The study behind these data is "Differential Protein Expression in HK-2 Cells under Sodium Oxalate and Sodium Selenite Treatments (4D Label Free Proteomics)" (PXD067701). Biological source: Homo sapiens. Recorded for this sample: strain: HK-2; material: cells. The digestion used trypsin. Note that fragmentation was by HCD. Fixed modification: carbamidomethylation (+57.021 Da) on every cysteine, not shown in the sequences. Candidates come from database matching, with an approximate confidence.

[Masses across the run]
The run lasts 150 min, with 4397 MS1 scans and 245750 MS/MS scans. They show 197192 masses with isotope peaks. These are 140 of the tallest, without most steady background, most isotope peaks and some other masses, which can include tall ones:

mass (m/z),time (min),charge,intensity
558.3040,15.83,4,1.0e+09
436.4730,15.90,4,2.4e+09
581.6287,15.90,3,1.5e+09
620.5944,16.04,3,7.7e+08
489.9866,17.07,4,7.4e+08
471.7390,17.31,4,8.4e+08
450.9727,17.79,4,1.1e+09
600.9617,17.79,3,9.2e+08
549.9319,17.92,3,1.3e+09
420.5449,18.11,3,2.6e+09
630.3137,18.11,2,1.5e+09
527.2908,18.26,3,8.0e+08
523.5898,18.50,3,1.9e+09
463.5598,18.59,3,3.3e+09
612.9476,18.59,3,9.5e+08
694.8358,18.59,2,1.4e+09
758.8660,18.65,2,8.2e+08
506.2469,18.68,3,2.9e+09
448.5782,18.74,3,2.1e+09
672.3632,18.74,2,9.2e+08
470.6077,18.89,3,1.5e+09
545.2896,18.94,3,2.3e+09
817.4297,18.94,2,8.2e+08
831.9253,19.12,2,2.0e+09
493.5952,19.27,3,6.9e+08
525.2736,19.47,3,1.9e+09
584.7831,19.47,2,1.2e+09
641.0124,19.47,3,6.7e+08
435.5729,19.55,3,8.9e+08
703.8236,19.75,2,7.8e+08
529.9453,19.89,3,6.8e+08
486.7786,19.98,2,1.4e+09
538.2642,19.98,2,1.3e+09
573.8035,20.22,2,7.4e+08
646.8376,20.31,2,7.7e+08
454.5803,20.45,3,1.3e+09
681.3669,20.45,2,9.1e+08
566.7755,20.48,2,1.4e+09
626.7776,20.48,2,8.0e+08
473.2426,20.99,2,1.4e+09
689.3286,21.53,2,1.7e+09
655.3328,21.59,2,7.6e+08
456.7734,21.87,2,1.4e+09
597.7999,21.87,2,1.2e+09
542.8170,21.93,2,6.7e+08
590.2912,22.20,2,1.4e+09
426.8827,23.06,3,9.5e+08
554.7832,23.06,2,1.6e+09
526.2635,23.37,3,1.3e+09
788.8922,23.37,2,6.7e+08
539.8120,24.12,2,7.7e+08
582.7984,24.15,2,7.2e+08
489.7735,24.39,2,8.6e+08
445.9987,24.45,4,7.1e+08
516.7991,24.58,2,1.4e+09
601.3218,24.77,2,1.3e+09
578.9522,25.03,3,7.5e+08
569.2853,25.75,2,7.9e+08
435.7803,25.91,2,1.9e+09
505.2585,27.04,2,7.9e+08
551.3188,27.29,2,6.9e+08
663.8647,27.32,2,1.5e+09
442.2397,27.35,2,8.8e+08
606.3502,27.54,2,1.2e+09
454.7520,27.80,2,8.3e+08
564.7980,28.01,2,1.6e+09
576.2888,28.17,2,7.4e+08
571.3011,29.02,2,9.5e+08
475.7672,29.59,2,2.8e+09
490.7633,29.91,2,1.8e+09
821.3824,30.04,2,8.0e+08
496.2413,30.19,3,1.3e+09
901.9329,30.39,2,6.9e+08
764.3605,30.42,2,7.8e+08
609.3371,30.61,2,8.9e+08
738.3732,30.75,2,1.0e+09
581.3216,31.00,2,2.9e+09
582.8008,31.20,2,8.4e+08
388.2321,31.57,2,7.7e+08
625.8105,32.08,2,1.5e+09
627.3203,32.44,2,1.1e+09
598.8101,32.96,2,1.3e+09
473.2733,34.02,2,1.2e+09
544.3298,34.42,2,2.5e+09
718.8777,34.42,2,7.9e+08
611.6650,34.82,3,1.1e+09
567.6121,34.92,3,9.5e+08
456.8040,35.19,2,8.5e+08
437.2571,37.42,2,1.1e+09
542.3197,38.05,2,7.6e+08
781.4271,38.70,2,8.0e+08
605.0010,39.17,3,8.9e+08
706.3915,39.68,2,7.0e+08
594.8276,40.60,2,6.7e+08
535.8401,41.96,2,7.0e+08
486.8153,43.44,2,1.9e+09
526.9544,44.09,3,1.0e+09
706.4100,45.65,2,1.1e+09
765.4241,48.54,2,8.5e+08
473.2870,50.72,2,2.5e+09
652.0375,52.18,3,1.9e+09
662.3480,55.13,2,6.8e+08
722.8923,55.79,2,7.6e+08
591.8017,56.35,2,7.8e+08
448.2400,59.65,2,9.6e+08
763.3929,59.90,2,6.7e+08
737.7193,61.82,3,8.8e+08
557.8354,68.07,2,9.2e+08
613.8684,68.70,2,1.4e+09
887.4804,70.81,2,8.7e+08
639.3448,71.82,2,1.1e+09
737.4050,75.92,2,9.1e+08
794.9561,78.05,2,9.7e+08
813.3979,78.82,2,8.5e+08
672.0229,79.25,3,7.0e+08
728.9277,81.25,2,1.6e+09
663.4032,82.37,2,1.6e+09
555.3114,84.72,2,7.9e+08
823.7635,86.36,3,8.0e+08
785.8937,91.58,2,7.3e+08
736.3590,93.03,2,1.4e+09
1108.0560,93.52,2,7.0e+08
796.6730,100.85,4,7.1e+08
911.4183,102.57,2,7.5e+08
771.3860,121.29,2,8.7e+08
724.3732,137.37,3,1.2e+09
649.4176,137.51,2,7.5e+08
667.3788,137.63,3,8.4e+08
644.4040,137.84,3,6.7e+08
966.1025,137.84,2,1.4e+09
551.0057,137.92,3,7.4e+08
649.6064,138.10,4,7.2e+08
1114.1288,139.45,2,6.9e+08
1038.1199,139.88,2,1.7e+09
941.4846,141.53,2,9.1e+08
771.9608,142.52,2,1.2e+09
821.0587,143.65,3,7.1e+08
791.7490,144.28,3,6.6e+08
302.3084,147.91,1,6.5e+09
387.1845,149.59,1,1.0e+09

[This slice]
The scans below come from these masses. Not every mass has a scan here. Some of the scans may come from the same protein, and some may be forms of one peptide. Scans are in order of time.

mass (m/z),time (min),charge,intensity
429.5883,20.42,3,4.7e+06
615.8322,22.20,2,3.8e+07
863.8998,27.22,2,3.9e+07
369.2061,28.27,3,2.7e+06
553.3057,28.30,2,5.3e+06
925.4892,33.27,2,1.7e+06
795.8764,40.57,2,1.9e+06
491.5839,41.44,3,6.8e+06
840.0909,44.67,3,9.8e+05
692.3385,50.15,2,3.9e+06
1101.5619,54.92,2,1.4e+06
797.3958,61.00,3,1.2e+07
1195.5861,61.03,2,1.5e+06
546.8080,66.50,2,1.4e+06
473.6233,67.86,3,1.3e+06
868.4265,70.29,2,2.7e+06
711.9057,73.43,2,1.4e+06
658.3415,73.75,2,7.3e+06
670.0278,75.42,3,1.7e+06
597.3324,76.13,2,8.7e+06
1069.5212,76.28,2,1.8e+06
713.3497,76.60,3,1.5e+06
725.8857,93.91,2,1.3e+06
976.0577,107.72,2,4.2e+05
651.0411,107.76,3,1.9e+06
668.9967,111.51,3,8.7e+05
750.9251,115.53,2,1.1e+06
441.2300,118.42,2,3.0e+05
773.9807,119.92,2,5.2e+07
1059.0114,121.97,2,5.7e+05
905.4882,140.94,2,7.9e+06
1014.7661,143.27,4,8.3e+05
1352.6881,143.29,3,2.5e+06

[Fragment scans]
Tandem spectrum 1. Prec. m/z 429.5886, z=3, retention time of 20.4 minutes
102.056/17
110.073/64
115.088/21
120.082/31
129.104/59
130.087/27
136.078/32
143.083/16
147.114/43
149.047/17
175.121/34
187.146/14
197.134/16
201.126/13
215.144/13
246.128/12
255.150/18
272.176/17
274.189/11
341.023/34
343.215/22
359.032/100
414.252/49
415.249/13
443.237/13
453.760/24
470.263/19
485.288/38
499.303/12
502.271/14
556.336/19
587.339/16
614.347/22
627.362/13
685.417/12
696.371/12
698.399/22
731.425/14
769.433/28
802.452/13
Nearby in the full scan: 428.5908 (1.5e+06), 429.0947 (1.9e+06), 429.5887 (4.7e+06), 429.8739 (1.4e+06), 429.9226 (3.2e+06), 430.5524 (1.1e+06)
Fragment ions:
110.073,H immonium
175.121,y1
255.150,y2-NH3
272.176,y2
343.215,y3
414.252,y4
453.760,y10++
485.288,y5
556.336,y6
587.339,y13++
627.362,y7
698.399,y8
731.425,b8
769.433,y9
802.452,b9
Proposed sequence: LGPLHAAAAAAAPR
Confidence: 0.99
Source protein: Homeobox protein Nkx-2.4 (NKX2-4, Q9H2Z4)

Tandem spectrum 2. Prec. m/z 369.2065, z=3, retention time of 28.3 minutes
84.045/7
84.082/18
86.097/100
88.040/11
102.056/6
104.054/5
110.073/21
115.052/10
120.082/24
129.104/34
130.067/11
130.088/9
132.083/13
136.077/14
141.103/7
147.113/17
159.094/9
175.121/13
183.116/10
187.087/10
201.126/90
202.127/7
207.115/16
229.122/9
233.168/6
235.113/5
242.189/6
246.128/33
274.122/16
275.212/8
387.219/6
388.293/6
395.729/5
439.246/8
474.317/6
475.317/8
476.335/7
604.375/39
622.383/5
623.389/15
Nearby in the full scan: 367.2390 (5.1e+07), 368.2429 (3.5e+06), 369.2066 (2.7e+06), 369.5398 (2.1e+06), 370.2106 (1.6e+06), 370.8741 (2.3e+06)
Fragment ions:
84.045,E-H2O immonium
84.082,K-NH3 immonium
86.097,L/I immonium
88.040,a1
102.056,E immonium
129.104,y1-H2O
130.088,y1-NH3
147.113,y1
159.094,W immonium
201.126,a2
202.127,a2 M+1
229.122,b2
242.189,internal LK
246.128,internal SW-CO
274.122,internal SW
275.212,y2
387.219,y6-NH3++
388.293,y3
395.729,y6++
439.246,y7++
604.375,y5
Proposed sequence: DLSWSELKK
Confidence: 0.99
Source protein: Nuclear pore complex protein Nup160 (NUP160, Q12769)

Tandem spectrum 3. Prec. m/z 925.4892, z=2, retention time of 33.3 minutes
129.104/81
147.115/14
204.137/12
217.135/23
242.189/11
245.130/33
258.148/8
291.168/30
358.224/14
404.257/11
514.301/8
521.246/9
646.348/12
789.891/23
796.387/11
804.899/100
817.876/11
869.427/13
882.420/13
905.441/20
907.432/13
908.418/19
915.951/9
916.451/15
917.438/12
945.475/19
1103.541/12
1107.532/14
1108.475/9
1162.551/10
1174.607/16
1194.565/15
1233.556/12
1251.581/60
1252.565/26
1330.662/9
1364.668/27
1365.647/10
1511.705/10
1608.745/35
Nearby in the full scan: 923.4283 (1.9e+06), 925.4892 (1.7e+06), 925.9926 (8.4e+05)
Fragment ions:
129.104,y1-H2O
147.115,y1
204.137,y2
217.135,internal PF-CO
242.189,b2
245.130,internal PF
258.148,internal LGS
291.168,y3
404.257,y4
514.301,y5-H2O
646.348,y6
796.387,y15-NH3++
804.899,y15++
905.441,y8
1107.532,y10
1194.565,y11
1233.556,y12-H2O
1251.581,y12
1364.668,y13
1511.705,y14
1608.745,y15
Proposed sequence: LKPFLGSSDCVNQISGK
Confidence: 0.99
Source protein: Oxysterol-binding protein-related protein 8 (OSBPL8, Q9BZF1)

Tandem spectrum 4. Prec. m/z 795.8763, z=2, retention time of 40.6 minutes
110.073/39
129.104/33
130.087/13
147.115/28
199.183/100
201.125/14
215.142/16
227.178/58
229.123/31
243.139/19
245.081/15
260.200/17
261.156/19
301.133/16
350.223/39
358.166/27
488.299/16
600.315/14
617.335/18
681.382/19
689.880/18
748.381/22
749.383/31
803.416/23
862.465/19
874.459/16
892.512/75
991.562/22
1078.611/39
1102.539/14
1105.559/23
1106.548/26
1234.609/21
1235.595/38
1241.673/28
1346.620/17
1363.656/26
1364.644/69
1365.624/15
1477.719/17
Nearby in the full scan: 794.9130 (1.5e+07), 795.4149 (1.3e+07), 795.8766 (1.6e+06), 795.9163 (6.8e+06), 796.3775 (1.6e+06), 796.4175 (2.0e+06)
Fragment ions:
129.104,y1-H2O
130.087,y1-NH3
147.115,y1
201.125,a2
229.123,b2
261.156,y2
358.166,b3
488.299,y4
600.315,y5-NH3
617.335,y5
803.416,y6
874.459,y7
1102.539,y9
Proposed sequence: IDEMNNAWENLNK
Confidence: 0.99
Source protein: Microtubule-actin cross-linking factor 1, isoforms 1/2/3/4/5 (MACF1, Q9UPN3)

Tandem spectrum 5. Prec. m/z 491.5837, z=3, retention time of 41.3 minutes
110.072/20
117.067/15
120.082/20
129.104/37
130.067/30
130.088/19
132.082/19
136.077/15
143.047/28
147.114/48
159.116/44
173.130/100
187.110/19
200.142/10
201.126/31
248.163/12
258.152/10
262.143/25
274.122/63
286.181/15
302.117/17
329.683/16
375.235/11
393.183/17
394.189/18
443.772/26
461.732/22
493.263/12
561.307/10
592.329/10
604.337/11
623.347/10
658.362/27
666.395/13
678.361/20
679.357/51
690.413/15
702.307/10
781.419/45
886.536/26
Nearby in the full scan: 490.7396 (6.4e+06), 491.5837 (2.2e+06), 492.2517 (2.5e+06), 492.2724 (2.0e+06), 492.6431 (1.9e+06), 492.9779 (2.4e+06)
Fragment ions:
110.072,H immonium
117.067,a2
129.104,y1-H2O
130.067,y2-NH3++
130.088,y1-NH3
136.077,Y immonium
147.114,y1
329.683,y5++
561.307,y4
658.362,y5
Proposed sequence: GSAGHYELPWVEK
Confidence: 0.60
Close rivals: anything else (0.40)
Source protein: Replication factor C subunit 2 (RFC2, P35250), if the peptide is right

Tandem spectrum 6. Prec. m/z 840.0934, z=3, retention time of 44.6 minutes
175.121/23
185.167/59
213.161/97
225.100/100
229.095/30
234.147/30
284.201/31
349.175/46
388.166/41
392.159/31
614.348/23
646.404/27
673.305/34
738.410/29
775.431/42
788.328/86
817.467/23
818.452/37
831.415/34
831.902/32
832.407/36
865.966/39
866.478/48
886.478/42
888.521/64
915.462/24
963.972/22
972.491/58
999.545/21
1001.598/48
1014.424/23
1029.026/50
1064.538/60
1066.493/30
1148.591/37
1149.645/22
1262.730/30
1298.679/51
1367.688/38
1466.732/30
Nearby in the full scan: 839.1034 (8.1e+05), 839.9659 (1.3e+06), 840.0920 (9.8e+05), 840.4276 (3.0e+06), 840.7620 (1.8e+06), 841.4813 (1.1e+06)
Fragment ions:
225.100,b2
388.166,b3
646.404,y6
673.305,b6
775.431,y7
788.328,b7
865.966,y15++
888.521,y8
1001.598,y9
1014.424,b9
1262.730,y11
Proposed sequence: SHYADVDPENQNFLLESNLGKK
Confidence: 0.90
Source protein: Sodium-coupled neutral amino acid symporter 2 (SLC38A2, Q96QD8)

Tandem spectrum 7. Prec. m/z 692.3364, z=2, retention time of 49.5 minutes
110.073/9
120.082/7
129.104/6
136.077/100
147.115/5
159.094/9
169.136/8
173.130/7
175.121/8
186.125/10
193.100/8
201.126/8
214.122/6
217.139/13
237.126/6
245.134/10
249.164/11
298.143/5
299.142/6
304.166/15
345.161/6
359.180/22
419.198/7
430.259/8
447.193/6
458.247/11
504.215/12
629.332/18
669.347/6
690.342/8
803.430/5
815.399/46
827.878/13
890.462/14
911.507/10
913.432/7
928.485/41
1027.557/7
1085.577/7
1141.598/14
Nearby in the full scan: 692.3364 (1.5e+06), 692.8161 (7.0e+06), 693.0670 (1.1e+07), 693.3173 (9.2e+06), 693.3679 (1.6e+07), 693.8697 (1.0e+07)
Fragment ions:
136.077,Y immonium
159.094,W immonium
175.121,y1
345.161,internal LCA
690.342,y6
803.430,y7
890.462,y8
Proposed sequence: SGYWSLCAAVNR
Confidence: 0.70
Close rivals: anything else (0.30)
Source protein: Queuosine 5'-phosphate N-glycosylase/hydrolase (QNG1, Q5T6V5), if the peptide is right

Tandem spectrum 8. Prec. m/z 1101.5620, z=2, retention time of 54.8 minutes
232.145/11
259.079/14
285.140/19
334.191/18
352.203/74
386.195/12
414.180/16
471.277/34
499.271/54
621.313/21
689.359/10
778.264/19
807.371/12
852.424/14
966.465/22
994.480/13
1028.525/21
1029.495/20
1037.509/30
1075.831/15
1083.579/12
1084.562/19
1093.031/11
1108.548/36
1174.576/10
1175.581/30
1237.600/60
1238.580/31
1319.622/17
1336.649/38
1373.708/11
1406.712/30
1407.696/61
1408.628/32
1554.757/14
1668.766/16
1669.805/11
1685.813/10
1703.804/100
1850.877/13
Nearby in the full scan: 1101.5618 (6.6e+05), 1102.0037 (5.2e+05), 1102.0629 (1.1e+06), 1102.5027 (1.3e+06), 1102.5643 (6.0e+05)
Fragment ions:
334.191,b3-H2O
352.203,b3
471.277,a4
499.271,b4
621.313,y5
689.359,b14-H2O++
807.371,y7
852.424,y17++
994.480,y19++
1093.031,p-NH3++
1175.581,y11
1319.622,y13
1685.813,y17-H2O
1703.804,y17
1850.877,y18
Proposed sequence: LTHFPTVSGSPASLADSMQQK
Confidence: 0.90
Source protein: Isoform 2 of Signal peptide peptidase (HM13, Q8TCT9-2) (or a close relative)

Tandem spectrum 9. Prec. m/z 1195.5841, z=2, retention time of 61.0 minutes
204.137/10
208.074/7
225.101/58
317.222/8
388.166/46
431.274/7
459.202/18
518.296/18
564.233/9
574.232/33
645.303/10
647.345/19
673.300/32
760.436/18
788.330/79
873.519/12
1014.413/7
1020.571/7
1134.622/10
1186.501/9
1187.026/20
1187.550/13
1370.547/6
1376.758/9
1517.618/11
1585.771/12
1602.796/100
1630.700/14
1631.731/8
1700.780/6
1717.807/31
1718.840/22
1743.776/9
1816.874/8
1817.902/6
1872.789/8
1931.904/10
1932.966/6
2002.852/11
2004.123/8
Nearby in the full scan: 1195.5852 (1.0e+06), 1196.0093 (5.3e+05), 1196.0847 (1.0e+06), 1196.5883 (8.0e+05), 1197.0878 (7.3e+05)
Relative to scan 6, this peptide measures about 128.10 Da lighter. Shared peaks include that scan's b2, b3, b6, b7 and b9. Shifted by that mass: scan 6's y6 to 518.296 (y5 here), y11 to 1134.622 (y10 here).
Fragment ions:
204.137,y2
225.101,b2
317.222,y3
388.166,b3
459.202,b4
518.296,y5
574.232,b5
645.303,a6
647.345,y6
673.300,b6
760.436,y7
788.330,b7
873.519,y8
1014.413,b9
1020.571,y9
1134.622,y10
1370.547,b12
1517.618,b13
1585.771,y14-NH3
1602.796,y14
1630.700,b14
1700.780,y15-NH3
1717.807,y15
1743.776,b15
1816.874,y16
1931.904,y17
Proposed sequence: SHYADVDPENQNFLLESNLGK
Confidence: 0.99
Source protein: Sodium-coupled neutral amino acid symporter 2 (SLC38A2, Q96QD8)

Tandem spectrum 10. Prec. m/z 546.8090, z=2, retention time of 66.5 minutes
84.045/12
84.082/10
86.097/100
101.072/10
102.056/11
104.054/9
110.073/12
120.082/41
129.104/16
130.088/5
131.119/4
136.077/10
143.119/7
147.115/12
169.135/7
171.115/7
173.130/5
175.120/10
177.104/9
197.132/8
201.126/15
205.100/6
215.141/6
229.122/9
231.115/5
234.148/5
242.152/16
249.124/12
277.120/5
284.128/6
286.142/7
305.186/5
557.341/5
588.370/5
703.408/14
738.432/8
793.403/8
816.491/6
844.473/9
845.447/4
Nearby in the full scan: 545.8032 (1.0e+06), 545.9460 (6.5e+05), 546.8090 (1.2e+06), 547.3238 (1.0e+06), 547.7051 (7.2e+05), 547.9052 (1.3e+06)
Fragment ions:
84.045,E-H2O immonium
84.082,K-NH3 immonium
86.097,L/I immonium
102.056,a1
120.082,F immonium
129.104,y1-H2O
130.088,y1-NH3
143.119,internal GI-CO
147.115,y1
171.115,internal GI
201.126,internal ID-CO
229.122,internal ID
234.148,y2
249.124,a2
277.120,b2
286.142,internal IDG
305.186,y3
703.408,y7
816.491,y8
Proposed sequence: EFIDGILASK
Confidence: 0.95
Source protein: Microtubule-actin cross-linking factor 1, isoforms 1/2/3/4/5 (MACF1, Q9UPN3)

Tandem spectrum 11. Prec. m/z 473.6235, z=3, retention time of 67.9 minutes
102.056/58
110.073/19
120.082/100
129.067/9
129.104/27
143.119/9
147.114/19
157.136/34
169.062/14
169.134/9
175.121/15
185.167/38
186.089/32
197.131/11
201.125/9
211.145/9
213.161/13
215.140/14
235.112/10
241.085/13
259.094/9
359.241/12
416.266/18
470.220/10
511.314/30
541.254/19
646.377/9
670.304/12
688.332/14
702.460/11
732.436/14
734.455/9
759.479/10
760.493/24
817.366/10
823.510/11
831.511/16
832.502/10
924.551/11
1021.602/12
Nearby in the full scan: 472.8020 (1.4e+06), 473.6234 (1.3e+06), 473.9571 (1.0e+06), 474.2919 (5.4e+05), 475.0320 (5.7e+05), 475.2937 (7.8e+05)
Fragment ions:
102.056,E immonium
110.073,H immonium
129.104,y1-H2O
147.114,y1
169.062,b2-NH3
186.089,b2
511.314,y9++
823.510,y7
924.551,y8
1021.602,y9
Proposed sequence: GQIVPTELALHLK
Confidence: 0.90
Source protein: BLOC-2 complex member HPS3 (HPS3, Q969F9)

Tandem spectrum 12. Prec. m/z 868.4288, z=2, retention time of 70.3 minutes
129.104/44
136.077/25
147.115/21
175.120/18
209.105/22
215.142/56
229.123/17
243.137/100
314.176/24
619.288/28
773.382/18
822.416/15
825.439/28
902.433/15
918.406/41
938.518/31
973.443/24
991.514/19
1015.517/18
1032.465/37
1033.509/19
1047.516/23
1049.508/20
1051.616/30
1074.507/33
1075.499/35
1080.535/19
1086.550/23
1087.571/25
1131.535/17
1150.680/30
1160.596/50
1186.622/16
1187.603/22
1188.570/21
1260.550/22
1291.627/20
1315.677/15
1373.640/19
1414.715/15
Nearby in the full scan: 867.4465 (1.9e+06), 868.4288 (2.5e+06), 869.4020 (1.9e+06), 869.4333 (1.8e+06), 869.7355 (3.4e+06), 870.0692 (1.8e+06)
Fragment ions:
129.104,y1-H2O
147.115,y1
215.142,a2
243.137,b2
314.176,b3
1291.627,y10
Proposed sequence: LEAMNQCWESVLQK
Confidence: 0.90
Source protein: Microtubule-actin cross-linking factor 1, isoforms 1/2/3/4/5 (MACF1, Q9UPN3)

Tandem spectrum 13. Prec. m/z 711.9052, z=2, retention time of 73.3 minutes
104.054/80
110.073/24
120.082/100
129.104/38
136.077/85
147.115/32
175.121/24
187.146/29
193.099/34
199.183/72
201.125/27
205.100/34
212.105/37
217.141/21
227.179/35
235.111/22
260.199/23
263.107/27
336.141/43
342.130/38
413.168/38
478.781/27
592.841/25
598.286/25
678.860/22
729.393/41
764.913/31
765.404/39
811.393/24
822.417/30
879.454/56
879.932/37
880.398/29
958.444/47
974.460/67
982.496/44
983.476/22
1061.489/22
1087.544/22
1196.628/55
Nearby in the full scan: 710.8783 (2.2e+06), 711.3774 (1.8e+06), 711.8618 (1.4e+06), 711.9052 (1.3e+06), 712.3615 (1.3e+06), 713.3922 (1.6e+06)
Fragment ions:
120.082,F immonium
129.104,y1-H2O
147.115,y1
199.183,a2
227.179,b2
982.496,y9
1196.628,y11
Proposed sequence: IITINSFGTELSK
Confidence: 0.20
Close rivals: IITLNSFGTELSK (0.05); anything else (0.75)
Leucine and isoleucine cannot be told apart here.
Source protein: V-type proton ATPase subunit d 1 (ATP6V0D1, P61421) (or a close relative), if the peptide is right

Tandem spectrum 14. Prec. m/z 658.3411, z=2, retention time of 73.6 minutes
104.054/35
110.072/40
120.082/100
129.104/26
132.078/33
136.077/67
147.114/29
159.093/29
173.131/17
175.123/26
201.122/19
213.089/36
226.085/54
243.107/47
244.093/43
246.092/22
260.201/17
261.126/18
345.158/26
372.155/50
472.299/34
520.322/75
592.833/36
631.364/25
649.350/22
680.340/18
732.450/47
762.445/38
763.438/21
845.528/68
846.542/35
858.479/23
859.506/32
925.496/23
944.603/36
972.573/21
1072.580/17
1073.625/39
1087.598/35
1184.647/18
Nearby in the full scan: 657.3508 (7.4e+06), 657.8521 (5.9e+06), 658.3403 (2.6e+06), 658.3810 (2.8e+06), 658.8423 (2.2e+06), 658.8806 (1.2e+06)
Fragment ions:
120.082,F immonium
129.104,y1-H2O
136.077,Y immonium
147.114,y1
226.085,b2-H2O
244.093,b2
260.201,y2
520.322,y4
649.350,y5
762.445,y6
925.496,y7
1072.580,y8
Proposed sequence: ENFYLEPYLK
Confidence: 0.99
Source protein: Cytochrome b-c1 complex subunit 7 (UQCRB, P14927)

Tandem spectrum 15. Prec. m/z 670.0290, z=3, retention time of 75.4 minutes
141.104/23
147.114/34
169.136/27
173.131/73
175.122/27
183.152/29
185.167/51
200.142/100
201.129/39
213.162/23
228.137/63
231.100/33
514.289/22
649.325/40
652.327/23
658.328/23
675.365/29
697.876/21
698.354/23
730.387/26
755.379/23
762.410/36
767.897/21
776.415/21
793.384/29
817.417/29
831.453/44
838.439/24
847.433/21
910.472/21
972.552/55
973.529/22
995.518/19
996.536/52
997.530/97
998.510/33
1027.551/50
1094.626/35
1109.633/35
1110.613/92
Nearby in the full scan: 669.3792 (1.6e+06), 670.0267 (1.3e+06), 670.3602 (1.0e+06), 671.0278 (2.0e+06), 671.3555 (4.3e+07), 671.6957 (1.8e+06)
Fragment ions:
147.114,y1
173.131,a2
200.142,y2-H2O
201.129,b2
649.325,y6
697.876,y13++
762.410,y7
972.552,y9
Proposed sequence: SLSQPTPPPMPILSQSEAK
Confidence: 0.90
Source protein: Microtubule-actin cross-linking factor 1, isoforms 1/2/3/4/5 (MACF1, Q9UPN3)

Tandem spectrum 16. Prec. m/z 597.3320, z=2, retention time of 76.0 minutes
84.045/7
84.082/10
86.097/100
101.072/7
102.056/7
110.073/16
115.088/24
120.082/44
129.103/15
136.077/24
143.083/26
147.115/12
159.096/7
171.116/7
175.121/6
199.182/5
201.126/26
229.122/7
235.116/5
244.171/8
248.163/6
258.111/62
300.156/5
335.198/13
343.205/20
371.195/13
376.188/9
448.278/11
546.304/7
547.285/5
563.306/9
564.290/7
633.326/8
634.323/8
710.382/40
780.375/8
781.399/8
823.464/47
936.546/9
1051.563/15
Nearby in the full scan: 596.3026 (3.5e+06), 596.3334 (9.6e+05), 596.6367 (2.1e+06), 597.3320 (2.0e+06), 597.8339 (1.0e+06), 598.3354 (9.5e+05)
Fragment ions: none made
Proposed sequence: none found

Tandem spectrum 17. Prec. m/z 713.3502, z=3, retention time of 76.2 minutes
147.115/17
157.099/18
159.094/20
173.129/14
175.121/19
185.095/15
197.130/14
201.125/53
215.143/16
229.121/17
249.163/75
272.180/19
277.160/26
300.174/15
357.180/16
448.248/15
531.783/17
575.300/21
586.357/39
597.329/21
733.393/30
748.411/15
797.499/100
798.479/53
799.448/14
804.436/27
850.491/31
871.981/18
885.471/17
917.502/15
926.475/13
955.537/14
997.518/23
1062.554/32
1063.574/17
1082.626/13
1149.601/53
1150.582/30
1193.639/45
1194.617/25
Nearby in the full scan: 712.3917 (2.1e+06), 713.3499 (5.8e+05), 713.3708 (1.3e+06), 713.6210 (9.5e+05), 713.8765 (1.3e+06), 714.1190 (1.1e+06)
Fragment ions:
147.115,y1
159.094,W immonium
448.248,y4
733.393,y6
804.436,y7
917.502,y8
Proposed sequence: SQQYEQAADAELAWVAETK
Confidence: 0.90
Source protein: Microtubule-actin cross-linking factor 1, isoforms 1/2/3/4/5 (MACF1, Q9UPN3)

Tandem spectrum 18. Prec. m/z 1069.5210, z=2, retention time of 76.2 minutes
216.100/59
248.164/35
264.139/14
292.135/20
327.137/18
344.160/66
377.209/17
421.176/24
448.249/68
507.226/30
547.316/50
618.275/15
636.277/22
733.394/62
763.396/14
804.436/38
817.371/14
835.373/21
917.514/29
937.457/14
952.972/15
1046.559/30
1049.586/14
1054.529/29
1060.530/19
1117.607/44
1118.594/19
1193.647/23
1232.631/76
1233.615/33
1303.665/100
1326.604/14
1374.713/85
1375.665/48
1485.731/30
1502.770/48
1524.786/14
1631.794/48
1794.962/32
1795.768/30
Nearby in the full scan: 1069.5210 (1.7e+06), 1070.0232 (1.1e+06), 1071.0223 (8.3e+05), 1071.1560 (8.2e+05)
Same neutral mass as scan 17, in a different charge state and at about the same time. The peaks in common include scan 17's y4, y6, y7 and y8.
Fragment ions:
216.100,b2
248.164,y2
264.139,internal QY-CO
292.135,internal QY
327.137,b3-NH3
344.160,b3
377.209,y3
421.176,internal QYE
448.249,y4
507.226,b4
547.316,y5
636.277,b5
733.394,y6
804.436,y7
817.371,b7-H2O
835.373,b7
917.514,y8
952.972,y17-H2O++
1046.559,y9
1060.530,p-H2O++
1117.607,y10
1232.631,y11
1303.665,y12
1374.713,y13
1485.731,y14-NH3
1502.770,y14
1631.794,y15
Proposed sequence: SQQYEQAADAELAWVAETK
Confidence: 0.99
Source protein: Microtubule-actin cross-linking factor 1, isoforms 1/2/3/4/5 (MACF1, Q9UPN3)

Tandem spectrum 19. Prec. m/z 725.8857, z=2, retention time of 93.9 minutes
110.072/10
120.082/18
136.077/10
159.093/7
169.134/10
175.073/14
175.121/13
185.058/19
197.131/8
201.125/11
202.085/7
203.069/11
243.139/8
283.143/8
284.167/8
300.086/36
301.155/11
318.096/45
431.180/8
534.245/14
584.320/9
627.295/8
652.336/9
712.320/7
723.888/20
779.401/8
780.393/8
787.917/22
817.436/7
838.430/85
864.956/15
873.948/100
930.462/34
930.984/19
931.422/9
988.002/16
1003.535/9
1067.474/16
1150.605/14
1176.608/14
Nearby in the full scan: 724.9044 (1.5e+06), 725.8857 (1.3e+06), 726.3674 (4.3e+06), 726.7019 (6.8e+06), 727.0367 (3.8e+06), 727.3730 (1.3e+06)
Fragment ions:
120.082,F immonium
185.058,b2-NH3
201.125,y2-NH3
202.085,b2
283.143,b3-H2O
301.155,b3
817.436,y7
1003.535,y9
1150.605,y10
Proposed sequence: NSVFSVLDEEIAK
Confidence: 0.90
Source protein: Microtubule-actin cross-linking factor 1, isoforms 1/2/3/4/5 (MACF1, Q9UPN3)
Likely also present: DSDLATQNRPLWQCFLGR [z=3] - y1 175.121, b2 203.069, b3 318.096, b4 431.180, y6 780.393, y9 1176.608

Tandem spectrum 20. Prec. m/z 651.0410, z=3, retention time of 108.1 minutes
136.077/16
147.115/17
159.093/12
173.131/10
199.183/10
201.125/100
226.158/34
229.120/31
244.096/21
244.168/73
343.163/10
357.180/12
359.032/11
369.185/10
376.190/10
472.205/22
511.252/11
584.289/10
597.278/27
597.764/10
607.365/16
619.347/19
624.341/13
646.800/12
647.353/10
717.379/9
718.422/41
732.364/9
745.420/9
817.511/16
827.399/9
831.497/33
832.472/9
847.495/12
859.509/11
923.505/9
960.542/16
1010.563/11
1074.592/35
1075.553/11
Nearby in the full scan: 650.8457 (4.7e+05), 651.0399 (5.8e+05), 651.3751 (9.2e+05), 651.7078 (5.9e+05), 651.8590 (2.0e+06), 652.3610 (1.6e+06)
Fragment ions:
136.077,Y immonium
147.115,y1
159.093,W immonium
199.183,a2
511.252,y4
607.365,b6
624.341,y5
817.511,b8
923.505,y7
1010.563,b10-H2O
Proposed sequence: LLSHGVPLPNWLINSYK
Confidence: 0.90
Source protein: Nuclear pore complex protein Nup160 (NUP160, Q12769)

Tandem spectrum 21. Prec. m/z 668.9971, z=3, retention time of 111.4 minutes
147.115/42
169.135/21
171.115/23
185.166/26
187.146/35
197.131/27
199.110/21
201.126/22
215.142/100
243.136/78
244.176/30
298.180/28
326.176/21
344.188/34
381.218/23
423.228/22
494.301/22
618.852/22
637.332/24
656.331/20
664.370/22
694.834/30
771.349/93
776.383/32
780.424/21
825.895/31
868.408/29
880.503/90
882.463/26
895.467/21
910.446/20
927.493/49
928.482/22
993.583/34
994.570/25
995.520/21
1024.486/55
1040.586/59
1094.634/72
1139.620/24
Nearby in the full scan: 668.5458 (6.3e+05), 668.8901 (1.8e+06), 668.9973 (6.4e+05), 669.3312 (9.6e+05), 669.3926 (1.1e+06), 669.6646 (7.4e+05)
Fragment ions:
147.115,y1
423.228,y3
656.331,b5
664.370,y5
771.349,b6
868.408,b7
910.446,y7
1024.486,y8
Proposed sequence: DTRPWDPLNDMIQFEK
Confidence: 0.90
Source protein: Oxysterol-binding protein-related protein 8 (OSBPL8, Q9BZF1)

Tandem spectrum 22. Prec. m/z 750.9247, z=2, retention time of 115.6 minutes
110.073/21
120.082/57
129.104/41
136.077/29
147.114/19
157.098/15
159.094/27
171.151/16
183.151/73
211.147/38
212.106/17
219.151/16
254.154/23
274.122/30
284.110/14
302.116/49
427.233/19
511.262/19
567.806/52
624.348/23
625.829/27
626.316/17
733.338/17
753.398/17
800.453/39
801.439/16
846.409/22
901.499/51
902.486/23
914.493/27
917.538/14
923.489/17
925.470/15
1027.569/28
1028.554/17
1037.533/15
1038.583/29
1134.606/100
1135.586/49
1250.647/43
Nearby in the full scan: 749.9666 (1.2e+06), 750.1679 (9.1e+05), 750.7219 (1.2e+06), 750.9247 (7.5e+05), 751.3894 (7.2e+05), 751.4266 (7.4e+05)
Fragment ions:
129.104,a2
136.077,Y immonium
147.114,y1
157.098,b2
159.094,W immonium
254.154,b3
567.806,y9++
624.348,y10++
1134.606,y9
Proposed sequence: GVPLPNWLINSYK
Confidence: 0.99
Source protein: Nuclear pore complex protein Nup160 (NUP160, Q12769)

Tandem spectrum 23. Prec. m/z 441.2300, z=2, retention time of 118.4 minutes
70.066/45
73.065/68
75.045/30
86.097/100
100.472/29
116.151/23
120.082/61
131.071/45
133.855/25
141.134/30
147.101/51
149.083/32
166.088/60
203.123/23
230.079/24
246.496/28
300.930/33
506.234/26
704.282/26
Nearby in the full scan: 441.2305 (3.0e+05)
Fragment ions:
70.066,P immonium
86.097,L/I immonium
120.082,F immonium
166.088,y1
230.079,b2
506.234,b4
Proposed sequence: DNYIPIF
Confidence: 0.90
Source protein: V-type proton ATPase subunit d 1 (ATP6V0D1, P61421)

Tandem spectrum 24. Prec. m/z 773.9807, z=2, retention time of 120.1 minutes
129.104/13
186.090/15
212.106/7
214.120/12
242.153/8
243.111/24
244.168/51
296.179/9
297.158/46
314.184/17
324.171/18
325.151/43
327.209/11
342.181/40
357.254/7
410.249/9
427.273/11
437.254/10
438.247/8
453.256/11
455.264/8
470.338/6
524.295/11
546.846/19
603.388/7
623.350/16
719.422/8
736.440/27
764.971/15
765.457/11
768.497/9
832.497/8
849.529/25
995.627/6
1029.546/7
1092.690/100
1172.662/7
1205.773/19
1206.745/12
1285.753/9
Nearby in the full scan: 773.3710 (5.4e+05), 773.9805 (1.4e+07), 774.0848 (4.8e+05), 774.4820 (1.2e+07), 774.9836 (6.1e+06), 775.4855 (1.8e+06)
Fragment ions:
129.104,y1-H2O
297.158,b3-NH3
314.184,b3
427.273,b4
764.971,p-H2O++
765.457,p-NH3++
Proposed sequence: KGQIVPTELALHLK
Confidence: 0.60
Close rivals: anything else (0.40)
Source protein: BLOC-2 complex member HPS3 (HPS3, Q969F9), if the peptide is right

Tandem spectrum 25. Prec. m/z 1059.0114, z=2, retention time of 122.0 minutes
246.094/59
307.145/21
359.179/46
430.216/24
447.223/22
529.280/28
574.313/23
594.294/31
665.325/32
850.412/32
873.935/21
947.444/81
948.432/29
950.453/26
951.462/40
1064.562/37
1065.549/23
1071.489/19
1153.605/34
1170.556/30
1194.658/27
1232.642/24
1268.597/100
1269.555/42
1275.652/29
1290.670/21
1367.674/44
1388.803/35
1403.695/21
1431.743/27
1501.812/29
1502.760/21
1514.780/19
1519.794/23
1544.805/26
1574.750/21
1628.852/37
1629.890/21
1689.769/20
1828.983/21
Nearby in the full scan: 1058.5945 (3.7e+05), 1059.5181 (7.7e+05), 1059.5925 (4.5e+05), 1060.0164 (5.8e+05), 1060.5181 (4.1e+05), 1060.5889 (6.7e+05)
Fragment ions:
307.145,y2
947.444,y7
1071.489,b8
1170.556,b9
Proposed sequence: YQWHVEDLVPWIEDCK
Confidence: 0.60
Close rivals: anything else (0.40)
Source protein: Microtubule-actin cross-linking factor 1, isoforms 1/2/3/4/5 (MACF1, Q9UPN3), if the peptide is right

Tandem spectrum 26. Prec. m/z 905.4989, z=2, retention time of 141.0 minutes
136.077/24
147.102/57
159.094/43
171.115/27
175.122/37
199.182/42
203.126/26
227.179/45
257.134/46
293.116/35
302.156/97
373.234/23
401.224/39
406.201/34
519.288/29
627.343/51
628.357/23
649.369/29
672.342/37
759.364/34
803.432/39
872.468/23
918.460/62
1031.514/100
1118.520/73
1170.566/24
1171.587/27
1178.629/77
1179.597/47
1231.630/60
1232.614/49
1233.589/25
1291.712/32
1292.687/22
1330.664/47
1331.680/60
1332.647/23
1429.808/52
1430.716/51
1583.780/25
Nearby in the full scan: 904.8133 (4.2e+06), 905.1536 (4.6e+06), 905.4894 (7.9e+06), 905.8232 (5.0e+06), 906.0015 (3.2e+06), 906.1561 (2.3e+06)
Fragment ions:
175.122,y1
918.460,b8
1292.687,b11
Proposed sequence: DNGQFLSRKFVLTER
Confidence: 0.30
Close rivals: anything else (0.70)

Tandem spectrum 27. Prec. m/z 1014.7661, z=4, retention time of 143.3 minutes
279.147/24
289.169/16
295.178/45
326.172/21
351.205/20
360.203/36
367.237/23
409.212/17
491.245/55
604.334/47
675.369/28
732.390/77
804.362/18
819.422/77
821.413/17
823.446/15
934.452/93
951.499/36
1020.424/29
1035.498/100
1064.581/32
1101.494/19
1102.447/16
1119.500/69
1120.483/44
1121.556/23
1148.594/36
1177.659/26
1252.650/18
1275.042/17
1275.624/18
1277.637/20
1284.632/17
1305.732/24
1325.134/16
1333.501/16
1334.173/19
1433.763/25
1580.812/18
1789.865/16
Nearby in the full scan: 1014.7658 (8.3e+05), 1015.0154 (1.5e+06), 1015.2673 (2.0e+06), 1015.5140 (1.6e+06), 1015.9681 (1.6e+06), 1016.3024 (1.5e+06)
Fragment ions:
289.169,y2
326.172,internal PLD
360.203,y3
491.245,y4
604.334,y5
675.369,y6
732.390,y7
819.422,y8
934.452,y9
1020.424,b9
1035.498,y10
1101.494,b10-H2O
1119.500,b10
1148.594,y11
1275.624,b23-NH3++
1277.637,y12
1325.134,b24-NH3++
Proposed sequence: WGSECLATDVPLDTLESNLQHLSVLELTDSGALMANR
Confidence: 0.90
Source protein: Nuclear pore complex protein Nup160 (NUP160, Q12769)

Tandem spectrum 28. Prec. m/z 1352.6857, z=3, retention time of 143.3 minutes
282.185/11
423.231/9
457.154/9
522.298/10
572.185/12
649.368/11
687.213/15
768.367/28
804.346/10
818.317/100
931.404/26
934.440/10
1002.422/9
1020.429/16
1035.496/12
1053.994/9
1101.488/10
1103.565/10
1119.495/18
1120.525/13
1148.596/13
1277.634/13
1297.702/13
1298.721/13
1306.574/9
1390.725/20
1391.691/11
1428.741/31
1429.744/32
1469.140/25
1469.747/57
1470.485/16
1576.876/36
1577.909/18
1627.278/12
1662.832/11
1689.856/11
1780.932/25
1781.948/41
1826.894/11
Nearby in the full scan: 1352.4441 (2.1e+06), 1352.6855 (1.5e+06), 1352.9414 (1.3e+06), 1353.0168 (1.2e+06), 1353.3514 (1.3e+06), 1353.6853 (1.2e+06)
Same neutral mass as scan 27, in a different charge state and at about the same time. Recurring here: that scan's b9, b10, y9, y10, y11 and y12.
Fragment ions:
804.346,b7
934.440,y9
1002.422,b9-H2O
1020.429,b9
1035.496,y10
1101.488,b10-H2O
1119.495,b10
1148.596,y11
1277.634,y12
1297.702,y24-H2O++
1390.725,y13
1662.832,b30++
Proposed sequence: WGSECLATDVPLDTLESNLQHLSVLELTDSGALMANR
Confidence: 0.90
Source protein: Nuclear pore complex protein Nup160 (NUP160, Q12769)

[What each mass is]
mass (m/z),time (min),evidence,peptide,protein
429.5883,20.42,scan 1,LGPLHAAAAAAAPR,NKX2-4
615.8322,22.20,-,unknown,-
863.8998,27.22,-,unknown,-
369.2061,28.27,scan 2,DLSWSELKK,NUP160
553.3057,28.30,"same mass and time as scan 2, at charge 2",DLSWSELKK,NUP160
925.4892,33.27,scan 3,LKPFLGSSDCVNQISGK,OSBPL8
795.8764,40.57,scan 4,IDEMNNAWENLNK,MACF1
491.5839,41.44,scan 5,GSAGHYELPWVEK (uncertain),"RFC2, if the peptide is right"
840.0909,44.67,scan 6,SHYADVDPENQNFLLESNLGKK,SLC38A2
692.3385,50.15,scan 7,SGYWSLCAAVNR (uncertain),"QNG1, if the peptide is right"
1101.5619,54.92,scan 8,LTHFPTVSGSPASLADSMQQK,HM13 (or a close relative)
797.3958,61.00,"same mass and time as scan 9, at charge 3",SHYADVDPENQNFLLESNLGK,SLC38A2
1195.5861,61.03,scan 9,SHYADVDPENQNFLLESNLGK,SLC38A2
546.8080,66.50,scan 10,EFIDGILASK,MACF1
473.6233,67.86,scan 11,GQIVPTELALHLK,HPS3
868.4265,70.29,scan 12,LEAMNQCWESVLQK,MACF1
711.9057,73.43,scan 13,IITINSFGTELSK (only a guess),"ATP6V0D1 (or a close relative), if the peptide is right"
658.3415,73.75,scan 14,ENFYLEPYLK,UQCRB
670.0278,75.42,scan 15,SLSQPTPPPMPILSQSEAK,MACF1
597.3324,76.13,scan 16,unknown,-
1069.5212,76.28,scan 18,SQQYEQAADAELAWVAETK,MACF1
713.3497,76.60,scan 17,SQQYEQAADAELAWVAETK,MACF1
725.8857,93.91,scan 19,NSVFSVLDEEIAK,MACF1
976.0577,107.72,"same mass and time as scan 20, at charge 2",LLSHGVPLPNWLINSYK,NUP160
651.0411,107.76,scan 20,LLSHGVPLPNWLINSYK,NUP160
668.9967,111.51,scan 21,DTRPWDPLNDMIQFEK,OSBPL8
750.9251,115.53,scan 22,GVPLPNWLINSYK,NUP160
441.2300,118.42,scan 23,DNYIPIF,ATP6V0D1
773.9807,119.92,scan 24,KGQIVPTELALHLK (uncertain),"HPS3, if the peptide is right"
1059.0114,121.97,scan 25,YQWHVEDLVPWIEDCK (uncertain),"MACF1, if the peptide is right"
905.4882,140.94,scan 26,DNGQFLSRKFVLTER (only a guess),-
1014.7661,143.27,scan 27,WGSECLATDVPLDTLESNLQHLSVLELTDSGALMANR,NUP160
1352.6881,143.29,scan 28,WGSECLATDVPLDTLESNLQHLSVLELTDSGALMANR,NUP160

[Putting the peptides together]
- Scans 2, 20, 22, 27 and 28: 4 peptides of Nuclear pore complex protein Nup160 (NUP160, Q12769). These scans cover residues 488-496, 778-814 and 1314-1330 of its 1436 residues.
- Scans 3 and 21: 2 peptides of Oxysterol-binding protein-related protein 8 (OSBPL8, Q9BZF1). These scans cover residues 608-624 and 747-762 of its 889 residues.
- Scans 4, 10, 12, 15, 17, 18 and 19: 6 peptides of Microtubule-actin cross-linking factor 1, isoforms 1/2/3/4/5 (MACF1, Q9UPN3). These scans cover residues 1211-1223, 5673-5691, 6087-6099, 6306-6319, 6967-6985 and 7065-7074 of its 7388 residues. Scan 25 may belong here too.
- Scans 6 and 9: 2 peptides of Sodium-coupled neutral amino acid symporter 2 (SLC38A2, Q96QD8). These scans cover residues 39-60 of its 506 residues.